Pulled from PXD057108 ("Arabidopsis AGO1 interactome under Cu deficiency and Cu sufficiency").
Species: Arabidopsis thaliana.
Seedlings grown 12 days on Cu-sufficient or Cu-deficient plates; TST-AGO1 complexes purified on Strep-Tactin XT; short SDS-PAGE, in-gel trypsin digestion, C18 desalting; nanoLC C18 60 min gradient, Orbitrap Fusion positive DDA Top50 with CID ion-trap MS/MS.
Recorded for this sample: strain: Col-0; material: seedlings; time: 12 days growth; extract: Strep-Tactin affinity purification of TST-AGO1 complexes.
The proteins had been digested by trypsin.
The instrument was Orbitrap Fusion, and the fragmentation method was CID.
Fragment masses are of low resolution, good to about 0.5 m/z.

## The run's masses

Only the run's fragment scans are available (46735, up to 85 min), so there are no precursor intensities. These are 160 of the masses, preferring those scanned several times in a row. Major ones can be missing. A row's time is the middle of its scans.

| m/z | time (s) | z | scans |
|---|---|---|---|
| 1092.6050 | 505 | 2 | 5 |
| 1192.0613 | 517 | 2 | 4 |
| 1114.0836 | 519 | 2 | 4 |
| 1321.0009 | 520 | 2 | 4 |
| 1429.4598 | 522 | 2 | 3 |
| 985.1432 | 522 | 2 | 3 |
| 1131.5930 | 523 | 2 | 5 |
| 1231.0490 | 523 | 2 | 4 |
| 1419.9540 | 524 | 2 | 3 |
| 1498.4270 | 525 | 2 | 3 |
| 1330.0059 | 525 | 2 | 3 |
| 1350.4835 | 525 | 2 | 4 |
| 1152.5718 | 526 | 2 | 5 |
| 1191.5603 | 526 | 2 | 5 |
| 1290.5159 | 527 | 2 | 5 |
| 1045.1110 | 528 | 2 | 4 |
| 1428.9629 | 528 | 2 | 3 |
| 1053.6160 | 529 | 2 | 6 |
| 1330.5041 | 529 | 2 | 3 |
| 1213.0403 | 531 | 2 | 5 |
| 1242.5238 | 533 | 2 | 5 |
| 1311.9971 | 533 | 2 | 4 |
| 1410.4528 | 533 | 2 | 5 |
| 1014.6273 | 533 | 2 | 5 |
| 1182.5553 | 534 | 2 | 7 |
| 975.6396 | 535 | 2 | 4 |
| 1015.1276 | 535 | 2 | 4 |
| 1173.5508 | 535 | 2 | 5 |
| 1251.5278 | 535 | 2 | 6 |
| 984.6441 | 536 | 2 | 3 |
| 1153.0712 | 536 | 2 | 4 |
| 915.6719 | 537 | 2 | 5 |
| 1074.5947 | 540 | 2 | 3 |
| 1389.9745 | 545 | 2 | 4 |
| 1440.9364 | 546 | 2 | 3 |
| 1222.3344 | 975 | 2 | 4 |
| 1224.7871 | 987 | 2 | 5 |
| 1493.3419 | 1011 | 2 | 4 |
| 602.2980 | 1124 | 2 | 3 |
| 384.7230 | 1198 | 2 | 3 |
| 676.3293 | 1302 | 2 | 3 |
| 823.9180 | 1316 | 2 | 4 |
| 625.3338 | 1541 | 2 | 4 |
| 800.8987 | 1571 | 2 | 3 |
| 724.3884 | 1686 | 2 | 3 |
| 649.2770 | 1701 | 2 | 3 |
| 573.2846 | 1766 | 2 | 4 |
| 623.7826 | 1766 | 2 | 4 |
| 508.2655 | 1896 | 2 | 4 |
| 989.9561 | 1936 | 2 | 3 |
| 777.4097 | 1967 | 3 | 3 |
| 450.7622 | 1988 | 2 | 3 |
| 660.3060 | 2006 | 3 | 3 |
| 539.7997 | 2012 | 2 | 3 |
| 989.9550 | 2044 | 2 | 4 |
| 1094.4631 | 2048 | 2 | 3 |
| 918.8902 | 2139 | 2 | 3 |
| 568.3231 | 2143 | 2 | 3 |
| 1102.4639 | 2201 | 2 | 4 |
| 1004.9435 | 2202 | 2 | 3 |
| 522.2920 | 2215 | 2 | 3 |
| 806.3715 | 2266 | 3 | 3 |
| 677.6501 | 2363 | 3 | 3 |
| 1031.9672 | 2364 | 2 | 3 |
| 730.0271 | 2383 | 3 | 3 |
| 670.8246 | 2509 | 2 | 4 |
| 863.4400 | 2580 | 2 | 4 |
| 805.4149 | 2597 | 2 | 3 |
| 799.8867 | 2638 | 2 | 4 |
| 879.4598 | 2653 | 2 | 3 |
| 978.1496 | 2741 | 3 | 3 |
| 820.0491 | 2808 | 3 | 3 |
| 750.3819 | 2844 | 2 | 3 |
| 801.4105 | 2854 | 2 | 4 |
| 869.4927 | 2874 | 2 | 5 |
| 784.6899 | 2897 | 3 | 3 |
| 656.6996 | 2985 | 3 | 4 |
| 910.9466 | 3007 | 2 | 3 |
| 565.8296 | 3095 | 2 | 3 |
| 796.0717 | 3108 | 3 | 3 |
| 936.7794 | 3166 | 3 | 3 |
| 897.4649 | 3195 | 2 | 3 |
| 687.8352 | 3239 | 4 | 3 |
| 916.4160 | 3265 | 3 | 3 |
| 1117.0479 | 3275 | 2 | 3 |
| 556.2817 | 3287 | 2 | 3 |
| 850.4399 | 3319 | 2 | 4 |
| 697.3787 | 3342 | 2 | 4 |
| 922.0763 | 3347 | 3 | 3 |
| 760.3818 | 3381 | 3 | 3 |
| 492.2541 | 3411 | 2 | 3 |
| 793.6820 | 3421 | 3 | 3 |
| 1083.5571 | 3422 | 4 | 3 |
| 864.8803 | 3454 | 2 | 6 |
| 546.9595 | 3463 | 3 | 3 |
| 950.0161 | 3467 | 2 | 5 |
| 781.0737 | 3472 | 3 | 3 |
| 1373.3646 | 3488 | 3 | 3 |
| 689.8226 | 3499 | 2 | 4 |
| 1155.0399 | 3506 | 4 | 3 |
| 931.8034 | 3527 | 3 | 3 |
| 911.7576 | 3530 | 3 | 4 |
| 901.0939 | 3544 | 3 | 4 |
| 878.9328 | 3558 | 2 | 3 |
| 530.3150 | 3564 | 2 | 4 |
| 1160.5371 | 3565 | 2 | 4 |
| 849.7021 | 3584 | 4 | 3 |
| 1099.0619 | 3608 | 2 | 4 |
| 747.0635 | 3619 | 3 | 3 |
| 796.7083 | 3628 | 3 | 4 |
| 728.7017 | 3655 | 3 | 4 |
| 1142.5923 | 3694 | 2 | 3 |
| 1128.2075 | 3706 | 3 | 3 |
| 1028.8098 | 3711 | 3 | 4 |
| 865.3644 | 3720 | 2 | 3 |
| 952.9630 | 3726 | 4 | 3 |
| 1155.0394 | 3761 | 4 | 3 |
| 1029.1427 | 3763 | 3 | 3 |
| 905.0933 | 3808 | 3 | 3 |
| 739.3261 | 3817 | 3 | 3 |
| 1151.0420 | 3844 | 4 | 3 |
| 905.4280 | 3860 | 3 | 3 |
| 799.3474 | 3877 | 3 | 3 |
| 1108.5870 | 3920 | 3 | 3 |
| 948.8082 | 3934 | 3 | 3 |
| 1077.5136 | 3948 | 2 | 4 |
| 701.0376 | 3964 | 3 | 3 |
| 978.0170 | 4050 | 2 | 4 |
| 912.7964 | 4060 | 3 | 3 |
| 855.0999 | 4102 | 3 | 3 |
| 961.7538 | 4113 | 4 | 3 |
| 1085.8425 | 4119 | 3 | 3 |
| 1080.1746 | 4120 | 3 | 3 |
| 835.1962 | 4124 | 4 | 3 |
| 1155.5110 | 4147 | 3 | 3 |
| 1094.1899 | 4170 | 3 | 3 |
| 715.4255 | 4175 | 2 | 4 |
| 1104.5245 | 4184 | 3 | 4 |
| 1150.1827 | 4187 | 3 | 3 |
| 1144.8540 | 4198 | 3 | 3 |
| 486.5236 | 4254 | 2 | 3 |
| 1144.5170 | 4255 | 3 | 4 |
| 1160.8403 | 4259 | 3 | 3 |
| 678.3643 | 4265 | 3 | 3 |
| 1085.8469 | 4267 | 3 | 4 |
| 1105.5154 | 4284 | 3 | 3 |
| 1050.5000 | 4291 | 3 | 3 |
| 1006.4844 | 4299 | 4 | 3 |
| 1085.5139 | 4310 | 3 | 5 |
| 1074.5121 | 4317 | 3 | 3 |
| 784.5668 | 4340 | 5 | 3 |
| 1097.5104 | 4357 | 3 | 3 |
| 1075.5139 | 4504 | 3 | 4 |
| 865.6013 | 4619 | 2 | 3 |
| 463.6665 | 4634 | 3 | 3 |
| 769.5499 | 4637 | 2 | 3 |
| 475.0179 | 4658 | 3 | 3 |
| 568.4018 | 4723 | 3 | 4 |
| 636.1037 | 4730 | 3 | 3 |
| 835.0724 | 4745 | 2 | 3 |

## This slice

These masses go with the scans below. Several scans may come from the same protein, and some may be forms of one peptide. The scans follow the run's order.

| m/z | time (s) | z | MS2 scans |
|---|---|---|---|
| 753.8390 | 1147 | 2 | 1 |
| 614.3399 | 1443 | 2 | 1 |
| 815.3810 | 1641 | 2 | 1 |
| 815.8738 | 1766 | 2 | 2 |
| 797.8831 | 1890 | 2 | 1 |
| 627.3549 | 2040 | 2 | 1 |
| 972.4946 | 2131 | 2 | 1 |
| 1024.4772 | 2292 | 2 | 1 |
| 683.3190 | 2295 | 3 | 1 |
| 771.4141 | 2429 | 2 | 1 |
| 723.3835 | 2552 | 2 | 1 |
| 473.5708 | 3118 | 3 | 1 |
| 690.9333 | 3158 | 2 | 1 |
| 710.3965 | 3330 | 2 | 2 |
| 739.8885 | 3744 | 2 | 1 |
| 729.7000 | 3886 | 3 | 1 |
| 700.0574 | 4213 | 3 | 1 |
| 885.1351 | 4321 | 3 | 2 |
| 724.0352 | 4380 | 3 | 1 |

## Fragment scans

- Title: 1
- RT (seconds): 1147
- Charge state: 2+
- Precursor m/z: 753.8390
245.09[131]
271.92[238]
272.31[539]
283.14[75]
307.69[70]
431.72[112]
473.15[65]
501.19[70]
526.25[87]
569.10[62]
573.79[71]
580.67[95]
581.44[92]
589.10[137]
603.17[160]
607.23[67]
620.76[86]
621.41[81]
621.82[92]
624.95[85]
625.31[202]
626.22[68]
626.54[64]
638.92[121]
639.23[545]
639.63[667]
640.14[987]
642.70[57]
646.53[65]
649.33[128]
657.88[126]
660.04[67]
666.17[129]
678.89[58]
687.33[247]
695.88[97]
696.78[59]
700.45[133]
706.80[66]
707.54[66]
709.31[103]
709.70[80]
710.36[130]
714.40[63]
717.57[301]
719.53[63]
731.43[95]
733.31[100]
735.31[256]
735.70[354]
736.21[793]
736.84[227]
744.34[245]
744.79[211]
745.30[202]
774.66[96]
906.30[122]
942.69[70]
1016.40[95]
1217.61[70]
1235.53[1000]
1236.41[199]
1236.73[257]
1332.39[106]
Peak assignments:
* 272.31 = y2
* 473.15 = b4-H2O
* 501.19 = y4
* 620.76 = y12^2
* 687.33 = y6
* 733.31 = b7
* 744.79 = parent-H2O^2
* 1016.40 = y10
* 1217.61 = b12-H2O
* 1235.53 = b12
* 1236.41 = b12 13C
* 1332.39 = b13
Candidates: {"[Acetyl]-SHSHGNASSVNDPR": "near certain"}
Protein: Protein Asterix (At5g07960, Q9SD88)

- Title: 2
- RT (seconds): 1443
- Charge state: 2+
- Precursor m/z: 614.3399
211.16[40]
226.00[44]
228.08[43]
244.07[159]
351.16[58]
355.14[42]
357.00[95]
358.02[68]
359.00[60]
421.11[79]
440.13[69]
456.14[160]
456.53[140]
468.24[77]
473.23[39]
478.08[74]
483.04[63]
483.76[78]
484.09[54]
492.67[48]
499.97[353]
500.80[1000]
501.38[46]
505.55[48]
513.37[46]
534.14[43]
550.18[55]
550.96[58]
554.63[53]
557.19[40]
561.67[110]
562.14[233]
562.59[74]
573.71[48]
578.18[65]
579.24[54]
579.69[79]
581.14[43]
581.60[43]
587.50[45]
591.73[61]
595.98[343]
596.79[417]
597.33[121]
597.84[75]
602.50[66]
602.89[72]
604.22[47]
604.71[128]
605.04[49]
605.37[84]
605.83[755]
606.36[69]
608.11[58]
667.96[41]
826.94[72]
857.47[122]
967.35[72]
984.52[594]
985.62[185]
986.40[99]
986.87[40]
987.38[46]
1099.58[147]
Peak assignments:
* 244.07 = y2
* 357.00 = y3
* 605.37 = parent-H2O^2
* 857.47 = y8
* 967.35 = b9-NH3
* 984.52 = b9
* 985.62 = b9 13C
* 1099.58 = y10
Candidates: {"KLEGQSNNIPK": "near certain"}
Protein: Peroxisomal membrane protein PEX14 (PEX14, Q9FXT6)

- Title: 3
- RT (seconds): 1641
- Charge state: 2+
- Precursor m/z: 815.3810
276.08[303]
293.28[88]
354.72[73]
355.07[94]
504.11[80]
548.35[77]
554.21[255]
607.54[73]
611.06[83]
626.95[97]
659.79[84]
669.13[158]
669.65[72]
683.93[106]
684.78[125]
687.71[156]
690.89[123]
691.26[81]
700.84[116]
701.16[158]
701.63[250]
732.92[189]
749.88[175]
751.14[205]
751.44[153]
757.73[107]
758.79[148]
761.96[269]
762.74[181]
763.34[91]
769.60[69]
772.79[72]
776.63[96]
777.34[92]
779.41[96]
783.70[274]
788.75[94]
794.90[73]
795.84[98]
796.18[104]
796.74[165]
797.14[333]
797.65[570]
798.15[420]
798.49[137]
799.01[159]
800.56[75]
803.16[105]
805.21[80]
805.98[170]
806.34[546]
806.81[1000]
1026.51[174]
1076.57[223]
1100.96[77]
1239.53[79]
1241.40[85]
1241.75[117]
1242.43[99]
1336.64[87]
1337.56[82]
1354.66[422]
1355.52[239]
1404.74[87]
Peak assignments:
* 276.08 = y2
* 554.21 = y4
* 669.13 = y5
* 751.44 = y13^2 or y6-NH3
* 806.81 = parent-H2O^2
* 1026.51 = y9
* 1076.57 = b10
* 1239.53 = b11
* 1241.75 = y11
* 1336.64 = b12-H2O
* 1354.66 = b12
* 1355.52 = b12 13C
* 1404.74 = y12
Candidates: {"KPYTNGSNVDYDTR": "near certain"}
Protein: Peroxisomal membrane protein PEX14 (PEX14, Q9FXT6)

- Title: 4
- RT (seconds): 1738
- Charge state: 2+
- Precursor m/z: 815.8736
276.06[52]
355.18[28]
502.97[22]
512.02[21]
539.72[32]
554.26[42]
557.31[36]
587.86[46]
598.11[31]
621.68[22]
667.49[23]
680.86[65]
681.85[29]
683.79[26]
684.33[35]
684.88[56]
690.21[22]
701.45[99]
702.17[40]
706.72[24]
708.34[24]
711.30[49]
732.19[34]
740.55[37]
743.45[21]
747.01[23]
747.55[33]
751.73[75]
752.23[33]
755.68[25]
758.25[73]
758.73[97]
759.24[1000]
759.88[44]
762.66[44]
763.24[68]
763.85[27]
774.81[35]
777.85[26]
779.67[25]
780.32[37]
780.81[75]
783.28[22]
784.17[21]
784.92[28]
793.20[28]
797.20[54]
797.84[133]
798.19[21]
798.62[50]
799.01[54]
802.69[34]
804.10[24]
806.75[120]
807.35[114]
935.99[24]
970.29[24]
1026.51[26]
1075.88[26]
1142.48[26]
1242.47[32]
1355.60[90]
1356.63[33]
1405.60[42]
Peak assignments:
* 276.06 = y2
* 554.26 = y4
* 806.75 = parent-H2O^2
* 1026.51 = y9
* 1242.47 = y11
* 1355.60 = b12
* 1356.63 = b12 13C
* 1405.60 = y12
Candidates: {"KPYTN[Deamidated]GSNVDYDTR": "toss-up"}
Protein: Peroxisomal membrane protein PEX14 (PEX14, Q9FXT6), if the peptide is right

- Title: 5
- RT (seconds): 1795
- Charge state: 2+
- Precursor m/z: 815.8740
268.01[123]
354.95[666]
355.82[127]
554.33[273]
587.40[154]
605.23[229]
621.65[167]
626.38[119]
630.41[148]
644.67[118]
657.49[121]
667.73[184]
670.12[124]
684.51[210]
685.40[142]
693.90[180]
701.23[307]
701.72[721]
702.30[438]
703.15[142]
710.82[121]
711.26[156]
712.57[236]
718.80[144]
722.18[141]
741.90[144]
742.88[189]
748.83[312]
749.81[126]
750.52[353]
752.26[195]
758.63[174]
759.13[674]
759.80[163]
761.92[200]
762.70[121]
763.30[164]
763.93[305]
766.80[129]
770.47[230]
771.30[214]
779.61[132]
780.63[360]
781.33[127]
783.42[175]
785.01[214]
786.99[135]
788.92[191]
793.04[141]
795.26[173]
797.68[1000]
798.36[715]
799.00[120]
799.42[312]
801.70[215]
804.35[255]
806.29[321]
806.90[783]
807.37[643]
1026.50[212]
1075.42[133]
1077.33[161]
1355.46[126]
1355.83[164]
Peak assignments:
* 554.33 = y4
* 587.40 = b5-H2O
* 605.23 = b5
* 806.90 = parent-H2O^2
* 1026.50 = y9
* 1077.33 = b10
* 1355.46 = b12
Candidates: {"KPYTN[Deamidated]GSNVDYDTR": "very likely"}
Protein: Peroxisomal membrane protein PEX14 (PEX14, Q9FXT6)

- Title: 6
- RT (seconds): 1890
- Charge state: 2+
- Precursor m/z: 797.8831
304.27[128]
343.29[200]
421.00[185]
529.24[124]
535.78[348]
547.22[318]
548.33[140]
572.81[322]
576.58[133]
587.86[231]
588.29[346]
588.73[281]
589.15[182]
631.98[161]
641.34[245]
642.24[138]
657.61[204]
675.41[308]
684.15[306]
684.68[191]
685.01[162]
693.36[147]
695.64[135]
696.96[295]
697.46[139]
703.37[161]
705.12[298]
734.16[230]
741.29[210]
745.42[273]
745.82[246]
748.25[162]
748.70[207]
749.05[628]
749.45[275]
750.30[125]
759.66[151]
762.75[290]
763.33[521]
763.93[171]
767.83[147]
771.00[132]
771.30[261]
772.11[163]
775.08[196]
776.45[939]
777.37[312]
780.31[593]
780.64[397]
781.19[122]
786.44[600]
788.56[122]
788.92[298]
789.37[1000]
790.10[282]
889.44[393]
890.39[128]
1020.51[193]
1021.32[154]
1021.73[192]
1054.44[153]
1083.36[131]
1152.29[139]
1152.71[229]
Peak assignments:
* 304.27 = y2
* 529.24 = y4-H2O
* 547.22 = y4
* 548.33 = y4 13C
* 576.58 = y9^2
* 675.41 = y5
* 705.12 = y11^2
* 776.45 = y6
* 777.37 = y6 13C
* 788.92 = parent-H2O^2
* 889.44 = y7
* 890.39 = y7 13C
* 1020.51 = y8
* 1021.32 = y8 13C
Candidates: {"VSQEMMITKNEER": "near certain"}
Protein: Peroxisomal membrane protein PEX14 (PEX14, Q9FXT6)

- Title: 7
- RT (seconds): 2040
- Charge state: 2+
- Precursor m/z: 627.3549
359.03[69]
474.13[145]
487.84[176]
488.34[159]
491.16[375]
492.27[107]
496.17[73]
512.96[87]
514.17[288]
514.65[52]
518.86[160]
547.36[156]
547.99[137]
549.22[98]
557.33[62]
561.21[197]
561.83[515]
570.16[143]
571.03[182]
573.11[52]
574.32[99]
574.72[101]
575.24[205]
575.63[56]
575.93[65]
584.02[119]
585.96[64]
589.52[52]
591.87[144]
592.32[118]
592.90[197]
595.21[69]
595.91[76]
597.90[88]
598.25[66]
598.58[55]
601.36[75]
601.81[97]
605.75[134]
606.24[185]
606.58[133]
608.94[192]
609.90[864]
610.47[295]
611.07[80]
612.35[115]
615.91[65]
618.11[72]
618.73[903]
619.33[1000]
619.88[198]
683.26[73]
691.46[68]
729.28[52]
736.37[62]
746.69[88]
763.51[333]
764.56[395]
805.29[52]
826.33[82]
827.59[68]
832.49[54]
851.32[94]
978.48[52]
Peak assignments:
* 601.36 = b5-NH3
* 618.73 = parent-H2O^2
* 764.56 = y6
Candidates: {"RDAFQFLKTK": "very likely"}
Protein: T25K16.17 (Q9MAL7)

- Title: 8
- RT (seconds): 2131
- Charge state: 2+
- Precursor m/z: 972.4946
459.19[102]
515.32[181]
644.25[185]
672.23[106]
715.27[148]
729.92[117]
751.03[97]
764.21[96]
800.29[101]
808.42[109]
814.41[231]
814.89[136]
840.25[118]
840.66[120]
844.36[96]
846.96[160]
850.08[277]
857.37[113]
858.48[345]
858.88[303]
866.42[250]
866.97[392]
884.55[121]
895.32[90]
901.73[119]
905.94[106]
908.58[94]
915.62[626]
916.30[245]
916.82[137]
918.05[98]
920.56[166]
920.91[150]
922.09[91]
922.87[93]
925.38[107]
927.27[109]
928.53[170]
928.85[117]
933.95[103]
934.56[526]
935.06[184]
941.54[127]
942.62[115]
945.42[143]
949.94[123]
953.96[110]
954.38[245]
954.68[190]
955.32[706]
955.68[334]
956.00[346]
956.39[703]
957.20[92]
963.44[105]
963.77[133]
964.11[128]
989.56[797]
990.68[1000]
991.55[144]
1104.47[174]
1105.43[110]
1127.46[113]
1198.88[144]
Peak assignments:
* 459.19 = y4
* 729.92 = y14^2
* 840.25 = b8
* 866.42 = y17^2
* 955.32 = b9
* 963.77 = parent-H2O^2
* 989.56 = y10
* 1104.47 = y11
* 1105.43 = y11 13C
Candidates: {"IVVSSC[Carbamidomethyl]GHDGPFGATGVKR": "very likely"}
Protein: Thiamine thiazole synthase, chloroplastic (THI1, Q38814)

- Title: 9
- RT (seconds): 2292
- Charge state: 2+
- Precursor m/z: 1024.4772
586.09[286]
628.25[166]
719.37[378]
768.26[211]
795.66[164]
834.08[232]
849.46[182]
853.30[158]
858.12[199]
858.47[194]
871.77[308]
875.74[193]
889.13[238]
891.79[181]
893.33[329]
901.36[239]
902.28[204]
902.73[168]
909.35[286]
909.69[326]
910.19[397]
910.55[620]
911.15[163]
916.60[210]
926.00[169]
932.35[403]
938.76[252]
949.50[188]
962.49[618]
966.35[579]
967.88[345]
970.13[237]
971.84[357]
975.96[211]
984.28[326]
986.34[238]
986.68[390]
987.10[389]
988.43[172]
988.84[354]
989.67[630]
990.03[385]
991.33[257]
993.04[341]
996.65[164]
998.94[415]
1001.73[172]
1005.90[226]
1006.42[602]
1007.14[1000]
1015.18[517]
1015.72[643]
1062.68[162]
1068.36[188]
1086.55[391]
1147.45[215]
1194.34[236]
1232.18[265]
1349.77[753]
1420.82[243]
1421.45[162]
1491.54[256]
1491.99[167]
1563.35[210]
Peak assignments:
* 628.25 = b6
* 719.37 = y6
* 768.26 = b8-H2O
* 858.47 = y8-NH3
* 901.36 = b9
* 910.55 = y18^2
* 962.49 = y9
* 967.88 = y19^2
* 1015.72 = parent-H2O^2
* 1068.36 = b11-H2O
* 1086.55 = b11
* 1147.45 = y11
* 1349.77 = y13
* 1420.82 = y14
* 1491.54 = y15
Candidates: {"IDQEAAASDGQSGVSDELQK": "very likely"}
Protein: Peroxisomal membrane protein PEX14 (PEX14, Q9FXT6)

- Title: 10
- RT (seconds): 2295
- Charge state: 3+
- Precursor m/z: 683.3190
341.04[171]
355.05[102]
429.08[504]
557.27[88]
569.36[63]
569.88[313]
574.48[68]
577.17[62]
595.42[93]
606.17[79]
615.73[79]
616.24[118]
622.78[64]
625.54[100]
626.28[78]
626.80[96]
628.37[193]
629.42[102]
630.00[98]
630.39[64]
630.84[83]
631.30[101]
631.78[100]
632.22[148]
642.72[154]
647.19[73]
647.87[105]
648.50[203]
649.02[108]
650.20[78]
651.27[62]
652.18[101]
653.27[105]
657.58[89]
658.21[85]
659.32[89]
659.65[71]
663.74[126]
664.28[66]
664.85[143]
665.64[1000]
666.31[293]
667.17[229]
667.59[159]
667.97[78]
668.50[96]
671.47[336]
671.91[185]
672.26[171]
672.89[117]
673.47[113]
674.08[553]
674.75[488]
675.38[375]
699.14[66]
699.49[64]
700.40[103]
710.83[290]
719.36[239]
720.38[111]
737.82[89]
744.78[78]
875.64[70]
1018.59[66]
Peak assignments:
* 557.27 = b5
* 574.48 = y11^2
* 615.73 = b13^2
* 622.78 = y12-H2O^2
* 628.37 = b6
* 629.42 = b6 13C
* 631.78 = y12^2
* 665.64 = b14^2
* 675.38 = y13^2
* 699.14 = b7
* 710.83 = y14^2
* 719.36 = y6
* 720.38 = y6 13C
* 875.64 = y8
Candidates: {"IDQEAAASDGQSGVSDELQK": "very likely"}
Protein: Peroxisomal membrane protein PEX14 (PEX14, Q9FXT6)

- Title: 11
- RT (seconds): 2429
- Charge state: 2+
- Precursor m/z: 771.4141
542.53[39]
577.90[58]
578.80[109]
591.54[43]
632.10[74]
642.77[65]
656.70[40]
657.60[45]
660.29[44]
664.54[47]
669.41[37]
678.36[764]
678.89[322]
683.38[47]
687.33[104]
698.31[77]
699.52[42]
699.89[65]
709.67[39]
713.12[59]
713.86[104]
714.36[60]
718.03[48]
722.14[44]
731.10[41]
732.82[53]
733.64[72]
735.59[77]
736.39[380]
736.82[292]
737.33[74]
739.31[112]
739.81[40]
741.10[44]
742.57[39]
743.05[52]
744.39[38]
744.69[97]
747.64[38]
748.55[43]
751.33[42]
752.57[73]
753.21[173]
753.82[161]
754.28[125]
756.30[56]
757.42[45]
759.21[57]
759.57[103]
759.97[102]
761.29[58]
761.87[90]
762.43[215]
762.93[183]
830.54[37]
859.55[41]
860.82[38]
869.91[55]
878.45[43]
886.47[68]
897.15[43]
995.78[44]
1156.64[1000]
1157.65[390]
Peak assignments:
* 578.80 = y12^2
* 678.36 = y14^2
* 683.38 = b7
* 736.39 = b8-H2O or y15^2
* 762.43 = parent-H2O^2
* 859.55 = y9
* 1156.64 = y12
* 1157.65 = y12 13C
Candidates: {"ADAKPSLAEEAVAAAK": "near certain"}
Protein: Peroxisomal membrane protein PEX14 (PEX14, Q9FXT6)

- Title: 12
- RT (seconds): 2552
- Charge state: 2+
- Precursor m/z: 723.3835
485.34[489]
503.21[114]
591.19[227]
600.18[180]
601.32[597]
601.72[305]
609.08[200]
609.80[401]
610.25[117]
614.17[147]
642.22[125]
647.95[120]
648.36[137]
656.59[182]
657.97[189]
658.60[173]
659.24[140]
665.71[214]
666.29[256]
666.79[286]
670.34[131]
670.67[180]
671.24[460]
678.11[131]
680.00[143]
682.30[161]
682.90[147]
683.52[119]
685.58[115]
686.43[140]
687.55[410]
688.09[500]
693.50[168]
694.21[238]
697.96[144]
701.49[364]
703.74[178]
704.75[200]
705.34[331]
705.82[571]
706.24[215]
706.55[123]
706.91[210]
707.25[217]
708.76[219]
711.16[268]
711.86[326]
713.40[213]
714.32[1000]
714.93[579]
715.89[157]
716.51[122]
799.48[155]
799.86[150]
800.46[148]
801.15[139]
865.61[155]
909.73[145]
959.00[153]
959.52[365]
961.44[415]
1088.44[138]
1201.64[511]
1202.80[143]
Peak assignments:
* 485.34 = y4
* 601.32 = y10^2
* 701.49 = y6
* 714.32 = parent-H2O^2
* 959.52 = y8
* 961.44 = b8
* 1088.44 = y9
* 1201.64 = y10
* 1202.80 = y10 13C
Candidates: {"IMLEEETDPLKK": "near certain"}
Protein: Peroxisomal membrane protein PEX14 (PEX14, Q9FXT6)

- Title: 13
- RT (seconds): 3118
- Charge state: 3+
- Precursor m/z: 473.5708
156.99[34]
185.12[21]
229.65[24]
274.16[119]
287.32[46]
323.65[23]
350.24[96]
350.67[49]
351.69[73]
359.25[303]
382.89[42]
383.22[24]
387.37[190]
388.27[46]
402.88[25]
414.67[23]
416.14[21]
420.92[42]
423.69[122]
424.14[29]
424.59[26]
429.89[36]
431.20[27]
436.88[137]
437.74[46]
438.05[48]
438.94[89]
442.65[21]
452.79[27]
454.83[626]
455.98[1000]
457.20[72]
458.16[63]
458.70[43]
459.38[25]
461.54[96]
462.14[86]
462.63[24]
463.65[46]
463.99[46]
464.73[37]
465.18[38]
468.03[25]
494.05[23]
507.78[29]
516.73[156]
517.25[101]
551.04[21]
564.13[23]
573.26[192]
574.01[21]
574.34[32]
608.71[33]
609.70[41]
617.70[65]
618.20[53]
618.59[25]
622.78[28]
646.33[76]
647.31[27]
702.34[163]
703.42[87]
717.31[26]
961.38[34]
Peak assignments:
* 185.12 = b2
* 274.16 = y2
* 350.24 = b7-H2O^2
* 351.69 = y6^2
* 359.25 = b7^2
* 387.37 = y3 or y7^2
* 423.69 = b8^2
* 431.20 = b4
* 516.73 = b10^2
* 573.26 = y5
* 646.33 = b6
* 647.31 = b6 13C
* 702.34 = y6
* 703.42 = y6 13C
* 717.31 = b7
* 961.38 = b9
Candidates: {"ALDMNTAEDAIVR": "near certain"}
Protein: Thiamine thiazole synthase, chloroplastic (THI1, Q38814)

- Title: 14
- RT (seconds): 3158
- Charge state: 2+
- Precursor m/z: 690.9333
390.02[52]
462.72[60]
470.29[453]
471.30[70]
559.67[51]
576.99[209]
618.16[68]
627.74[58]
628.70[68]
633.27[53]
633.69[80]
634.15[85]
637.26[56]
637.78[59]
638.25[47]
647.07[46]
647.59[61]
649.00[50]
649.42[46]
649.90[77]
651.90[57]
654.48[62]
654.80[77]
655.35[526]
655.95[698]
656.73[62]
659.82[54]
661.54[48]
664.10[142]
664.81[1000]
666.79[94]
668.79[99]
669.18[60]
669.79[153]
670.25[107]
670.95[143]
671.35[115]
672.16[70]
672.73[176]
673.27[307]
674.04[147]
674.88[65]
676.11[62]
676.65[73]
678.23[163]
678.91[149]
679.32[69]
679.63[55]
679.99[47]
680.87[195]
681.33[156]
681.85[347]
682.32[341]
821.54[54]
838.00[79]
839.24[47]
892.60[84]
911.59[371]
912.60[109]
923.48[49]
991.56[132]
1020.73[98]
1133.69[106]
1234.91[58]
Peak assignments:
* 470.29 = b4
* 649.42 = b6-NH3
* 681.85 = parent-H2O^2
* 892.60 = b8
* 911.59 = y8
* 912.60 = y8 13C
* 1020.73 = b9
* 1133.69 = b10
* 1234.91 = b11
Candidates: {"VRVDPVLLQLTK": "near certain"}
Protein: Phospholipid-transporting ATPase 1 (ALA1, P98204)

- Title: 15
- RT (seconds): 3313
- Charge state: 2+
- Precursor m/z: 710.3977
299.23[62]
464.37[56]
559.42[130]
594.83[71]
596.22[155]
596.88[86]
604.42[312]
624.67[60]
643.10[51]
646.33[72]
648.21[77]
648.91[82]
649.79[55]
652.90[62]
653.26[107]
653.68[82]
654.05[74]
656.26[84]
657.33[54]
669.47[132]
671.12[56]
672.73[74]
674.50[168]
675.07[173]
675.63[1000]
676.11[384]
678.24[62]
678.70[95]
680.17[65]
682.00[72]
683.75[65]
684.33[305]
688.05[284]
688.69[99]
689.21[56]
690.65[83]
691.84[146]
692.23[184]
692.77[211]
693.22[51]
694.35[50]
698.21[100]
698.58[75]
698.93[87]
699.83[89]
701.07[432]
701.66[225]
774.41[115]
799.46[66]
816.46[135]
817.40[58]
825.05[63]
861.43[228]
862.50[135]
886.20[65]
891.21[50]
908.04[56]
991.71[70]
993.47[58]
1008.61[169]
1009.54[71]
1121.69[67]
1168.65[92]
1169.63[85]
Peak assignments:
* 299.23 = b3
* 559.42 = b5
* 604.42 = y6
* 646.33 = b6
* 701.07 = parent-H2O^2
* 774.41 = y8
* 799.46 = b8-NH3
* 816.46 = b8
* 817.40 = b8 13C
* 861.43 = y9
* 862.50 = y9 13C
* 1008.61 = y10
* 1009.54 = y10 13C
* 1121.69 = y11
Candidates: {"LGQLFSGLPSSSVK": "very likely"}
Protein: WAT1-related protein At4g19185 (At4g19185, Q8W4R9)

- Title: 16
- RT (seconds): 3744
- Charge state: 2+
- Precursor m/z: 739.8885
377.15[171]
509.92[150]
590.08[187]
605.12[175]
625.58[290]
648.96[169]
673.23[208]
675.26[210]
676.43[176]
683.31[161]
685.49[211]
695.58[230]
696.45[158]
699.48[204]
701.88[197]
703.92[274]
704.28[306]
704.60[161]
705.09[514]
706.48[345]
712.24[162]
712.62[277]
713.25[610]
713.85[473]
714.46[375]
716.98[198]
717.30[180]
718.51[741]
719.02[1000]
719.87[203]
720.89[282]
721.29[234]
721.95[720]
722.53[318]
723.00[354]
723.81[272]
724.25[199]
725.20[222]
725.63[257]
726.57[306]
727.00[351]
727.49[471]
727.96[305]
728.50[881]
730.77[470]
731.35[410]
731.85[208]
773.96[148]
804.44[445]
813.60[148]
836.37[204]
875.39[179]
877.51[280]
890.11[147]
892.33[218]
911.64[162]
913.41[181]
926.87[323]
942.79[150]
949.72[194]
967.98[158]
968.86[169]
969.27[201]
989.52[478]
Peak assignments:
* 377.15 = b3
* 675.26 = b6
* 730.77 = parent-H2O^2
* 804.44 = y6
* 989.52 = y8
Candidates: {"NFDIGKYTFVFK": "very likely"}
Protein: Dolichyl-diphosphooligosaccharide--protein glycosyltransferase subunit 2 (RPN2, Q93Z16)

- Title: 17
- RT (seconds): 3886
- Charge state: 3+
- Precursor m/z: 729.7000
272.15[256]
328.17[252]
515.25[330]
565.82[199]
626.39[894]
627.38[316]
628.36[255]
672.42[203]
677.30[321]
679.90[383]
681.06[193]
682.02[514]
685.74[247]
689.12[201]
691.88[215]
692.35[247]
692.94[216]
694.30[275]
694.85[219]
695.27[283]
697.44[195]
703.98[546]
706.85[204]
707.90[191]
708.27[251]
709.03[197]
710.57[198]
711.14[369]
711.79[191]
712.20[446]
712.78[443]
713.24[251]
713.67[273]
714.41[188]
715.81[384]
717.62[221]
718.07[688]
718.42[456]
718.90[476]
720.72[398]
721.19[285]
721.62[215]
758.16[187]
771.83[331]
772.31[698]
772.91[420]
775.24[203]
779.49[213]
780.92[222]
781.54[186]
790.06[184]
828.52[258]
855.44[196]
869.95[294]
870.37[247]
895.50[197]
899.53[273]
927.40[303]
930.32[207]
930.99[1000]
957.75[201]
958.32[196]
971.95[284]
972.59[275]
Peak assignments:
* 272.15 = y2
* 328.17 = b3
* 515.25 = y5
* 565.82 = b11^2
* 679.90 = b13^2
* 715.81 = b14^2
* 828.52 = y8
* 927.40 = y9
* 930.32 = y18^2
Candidates: {"EVVPGMIVTGM[Oxidation]EVAEIDGAPR selected as M+1": "toss-up", "EVVPGM[Oxidation]IVTGMEVAEIDGAPR selected as M+1": "long shot"}
These differ only in where the modification sits.
Protein: Thiamine thiazole synthase, chloroplastic (THI1, Q38814), if the peptide is right

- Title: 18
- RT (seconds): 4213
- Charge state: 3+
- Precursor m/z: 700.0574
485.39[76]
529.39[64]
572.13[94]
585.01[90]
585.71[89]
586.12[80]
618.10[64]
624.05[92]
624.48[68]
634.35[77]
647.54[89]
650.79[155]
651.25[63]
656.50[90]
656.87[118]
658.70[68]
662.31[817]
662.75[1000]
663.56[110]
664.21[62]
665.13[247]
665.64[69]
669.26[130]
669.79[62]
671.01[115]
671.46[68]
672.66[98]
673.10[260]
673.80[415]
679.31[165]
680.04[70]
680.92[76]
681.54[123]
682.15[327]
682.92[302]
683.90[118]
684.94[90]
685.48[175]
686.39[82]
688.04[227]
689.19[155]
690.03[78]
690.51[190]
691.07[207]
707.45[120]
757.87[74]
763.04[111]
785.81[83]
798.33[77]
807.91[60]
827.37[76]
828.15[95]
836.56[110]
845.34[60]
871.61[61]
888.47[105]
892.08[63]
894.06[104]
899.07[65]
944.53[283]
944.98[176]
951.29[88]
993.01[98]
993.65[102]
Peak assignments:
* 485.39 = y5
* 529.39 = b9^2
* 650.79 = b11^2
* 662.75 = y18^3
* 685.48 = y7
* 686.39 = y7 13C
* 707.45 = b12^2
* 763.04 = y14^2
* 836.56 = y15^2
* 894.06 = y16^2
* 944.53 = y17^2
* 993.01 = y18^2
Candidates: {"IPTDFVRLDQDILSPLAGK": "near certain"}
Protein: Uncharacterized protein (AN1_LOCUS6532, A0A654EU67)

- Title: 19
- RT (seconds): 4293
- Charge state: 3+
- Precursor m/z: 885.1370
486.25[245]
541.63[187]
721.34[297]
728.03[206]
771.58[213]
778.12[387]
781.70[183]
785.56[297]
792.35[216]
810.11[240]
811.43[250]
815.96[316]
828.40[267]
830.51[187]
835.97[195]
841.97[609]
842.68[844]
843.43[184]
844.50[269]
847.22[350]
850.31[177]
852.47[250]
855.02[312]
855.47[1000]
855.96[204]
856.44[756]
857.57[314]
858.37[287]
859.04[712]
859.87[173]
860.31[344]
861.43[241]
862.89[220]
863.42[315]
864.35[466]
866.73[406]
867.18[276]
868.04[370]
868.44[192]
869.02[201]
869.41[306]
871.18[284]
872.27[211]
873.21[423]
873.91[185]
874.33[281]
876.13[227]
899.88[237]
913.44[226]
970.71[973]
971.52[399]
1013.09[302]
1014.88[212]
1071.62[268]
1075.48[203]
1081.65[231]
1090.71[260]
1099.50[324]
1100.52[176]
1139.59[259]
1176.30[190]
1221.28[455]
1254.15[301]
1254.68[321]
Peak assignments:
* 721.34 = b13^2
* 728.03 = y13^2
* 792.35 = y14^2
* 811.43 = b8-NH3
* 828.40 = b8
* 841.97 = b15^2
* 847.22 = y23^3
* 855.47 = y8
* 899.88 = b16^2
* 913.44 = y16^2 or a9
* 970.71 = y9
* 971.52 = y9 13C
* 1013.09 = y18^2
* 1099.50 = y10
* 1100.52 = y10 13C
Candidates: {"IVNDGETVLKEIELEDPLENVGVK selected as M+1": "likely"}
Protein: Chaperonin 60 subunit beta 4, chloroplastic (CPN60B4, Q9C667), if the peptide is right

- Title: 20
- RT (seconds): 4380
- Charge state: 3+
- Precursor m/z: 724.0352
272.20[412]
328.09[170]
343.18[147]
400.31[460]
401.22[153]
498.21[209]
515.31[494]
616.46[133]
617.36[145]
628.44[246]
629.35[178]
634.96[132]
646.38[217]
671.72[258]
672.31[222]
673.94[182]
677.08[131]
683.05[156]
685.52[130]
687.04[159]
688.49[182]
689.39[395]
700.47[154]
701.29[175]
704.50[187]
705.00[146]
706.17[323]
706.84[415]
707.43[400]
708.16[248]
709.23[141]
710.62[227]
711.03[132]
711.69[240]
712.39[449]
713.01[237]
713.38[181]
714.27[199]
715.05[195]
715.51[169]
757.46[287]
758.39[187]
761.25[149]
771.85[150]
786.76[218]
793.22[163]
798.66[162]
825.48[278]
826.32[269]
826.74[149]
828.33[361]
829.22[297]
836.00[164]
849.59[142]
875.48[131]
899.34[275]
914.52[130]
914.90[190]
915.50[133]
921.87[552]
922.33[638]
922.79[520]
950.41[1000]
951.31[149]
Peak assignments:
* 272.20 = y2
* 343.18 = y3
* 400.31 = y4
* 401.22 = y4 13C
* 515.31 = y5
* 628.44 = y6
* 707.43 = b14^2
* 757.46 = y7
* 771.85 = b15^2
* 825.48 = b8
* 828.33 = y8 or b16^2
* 914.52 = b18^2
* 922.33 = y18^2
* 950.41 = b19^2
Candidates: {"EVVPGMIVTGMEVAEIDGAPR": "very likely"}
Protein: Thiamine thiazole synthase, chloroplastic (THI1, Q38814)

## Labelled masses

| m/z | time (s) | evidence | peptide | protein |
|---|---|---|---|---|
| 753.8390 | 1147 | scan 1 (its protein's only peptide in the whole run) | [Acetyl]-SHSHGNASSVNDPR | At5g07960 (rests on one peptide) |
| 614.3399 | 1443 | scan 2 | KLEGQSNNIPK | PEX14 |
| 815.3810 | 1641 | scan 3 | KPYTNGSNVDYDTR | PEX14 |
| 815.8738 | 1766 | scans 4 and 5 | KPYTN[Deamidated]GSNVDYDTR | PEX14 |
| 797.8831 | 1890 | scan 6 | VSQEMMITKNEER | PEX14 |
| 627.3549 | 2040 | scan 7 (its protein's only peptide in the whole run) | RDAFQFLKTK | T25K16.17 (Q9MAL7) (rests on one peptide) |
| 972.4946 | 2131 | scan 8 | IVVSSC[Carbamidomethyl]GHDGPFGATGVKR | THI1 |
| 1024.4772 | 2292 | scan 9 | IDQEAAASDGQSGVSDELQK | PEX14 |
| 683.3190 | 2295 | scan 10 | IDQEAAASDGQSGVSDELQK | PEX14 |
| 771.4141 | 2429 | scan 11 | ADAKPSLAEEAVAAAK | PEX14 |
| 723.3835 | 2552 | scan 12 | IMLEEETDPLKK | PEX14 |
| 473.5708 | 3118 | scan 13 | ALDMNTAEDAIVR | THI1 |
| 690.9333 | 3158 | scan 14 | VRVDPVLLQLTK | ALA1 |
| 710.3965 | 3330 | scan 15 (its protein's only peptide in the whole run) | LGQLFSGLPSSSVK | At4g19185 (rests on one peptide) |
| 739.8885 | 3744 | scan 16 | NFDIGKYTFVFK | RPN2 |
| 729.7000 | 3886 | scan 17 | EVVPGMIVTGM[Oxidation]EVAEIDGAPR selected as M+1 (uncertain) | THI1, if the peptide is right |
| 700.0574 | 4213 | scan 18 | IPTDFVRLDQDILSPLAGK | Uncharacterized protein (A0A654EU67) |
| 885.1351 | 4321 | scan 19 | IVNDGETVLKEIELEDPLENVGVK selected as M+1 (uncertain) | CPN60B4, if the peptide is right |
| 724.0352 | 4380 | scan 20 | EVVPGMIVTGMEVAEIDGAPR | THI1 |

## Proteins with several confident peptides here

- Scans 2, 3, 5, 6, 9, 10, 11 and 12: 6 peptides of Peroxisomal membrane protein PEX14 (PEX14, Q9FXT6). These scans cover residues 188-215, 227-239, 265-275, 293-306 and 454-473 of its 507 residues. Scan 4 may belong here too.
- Scans 8, 13 and 20: 3 peptides of Thiamine thiazole synthase, chloroplastic (THI1, Q38814). These scans cover residues 226-244, 259-271 and 275-295 of its 349 residues. Scan 17 may belong here too.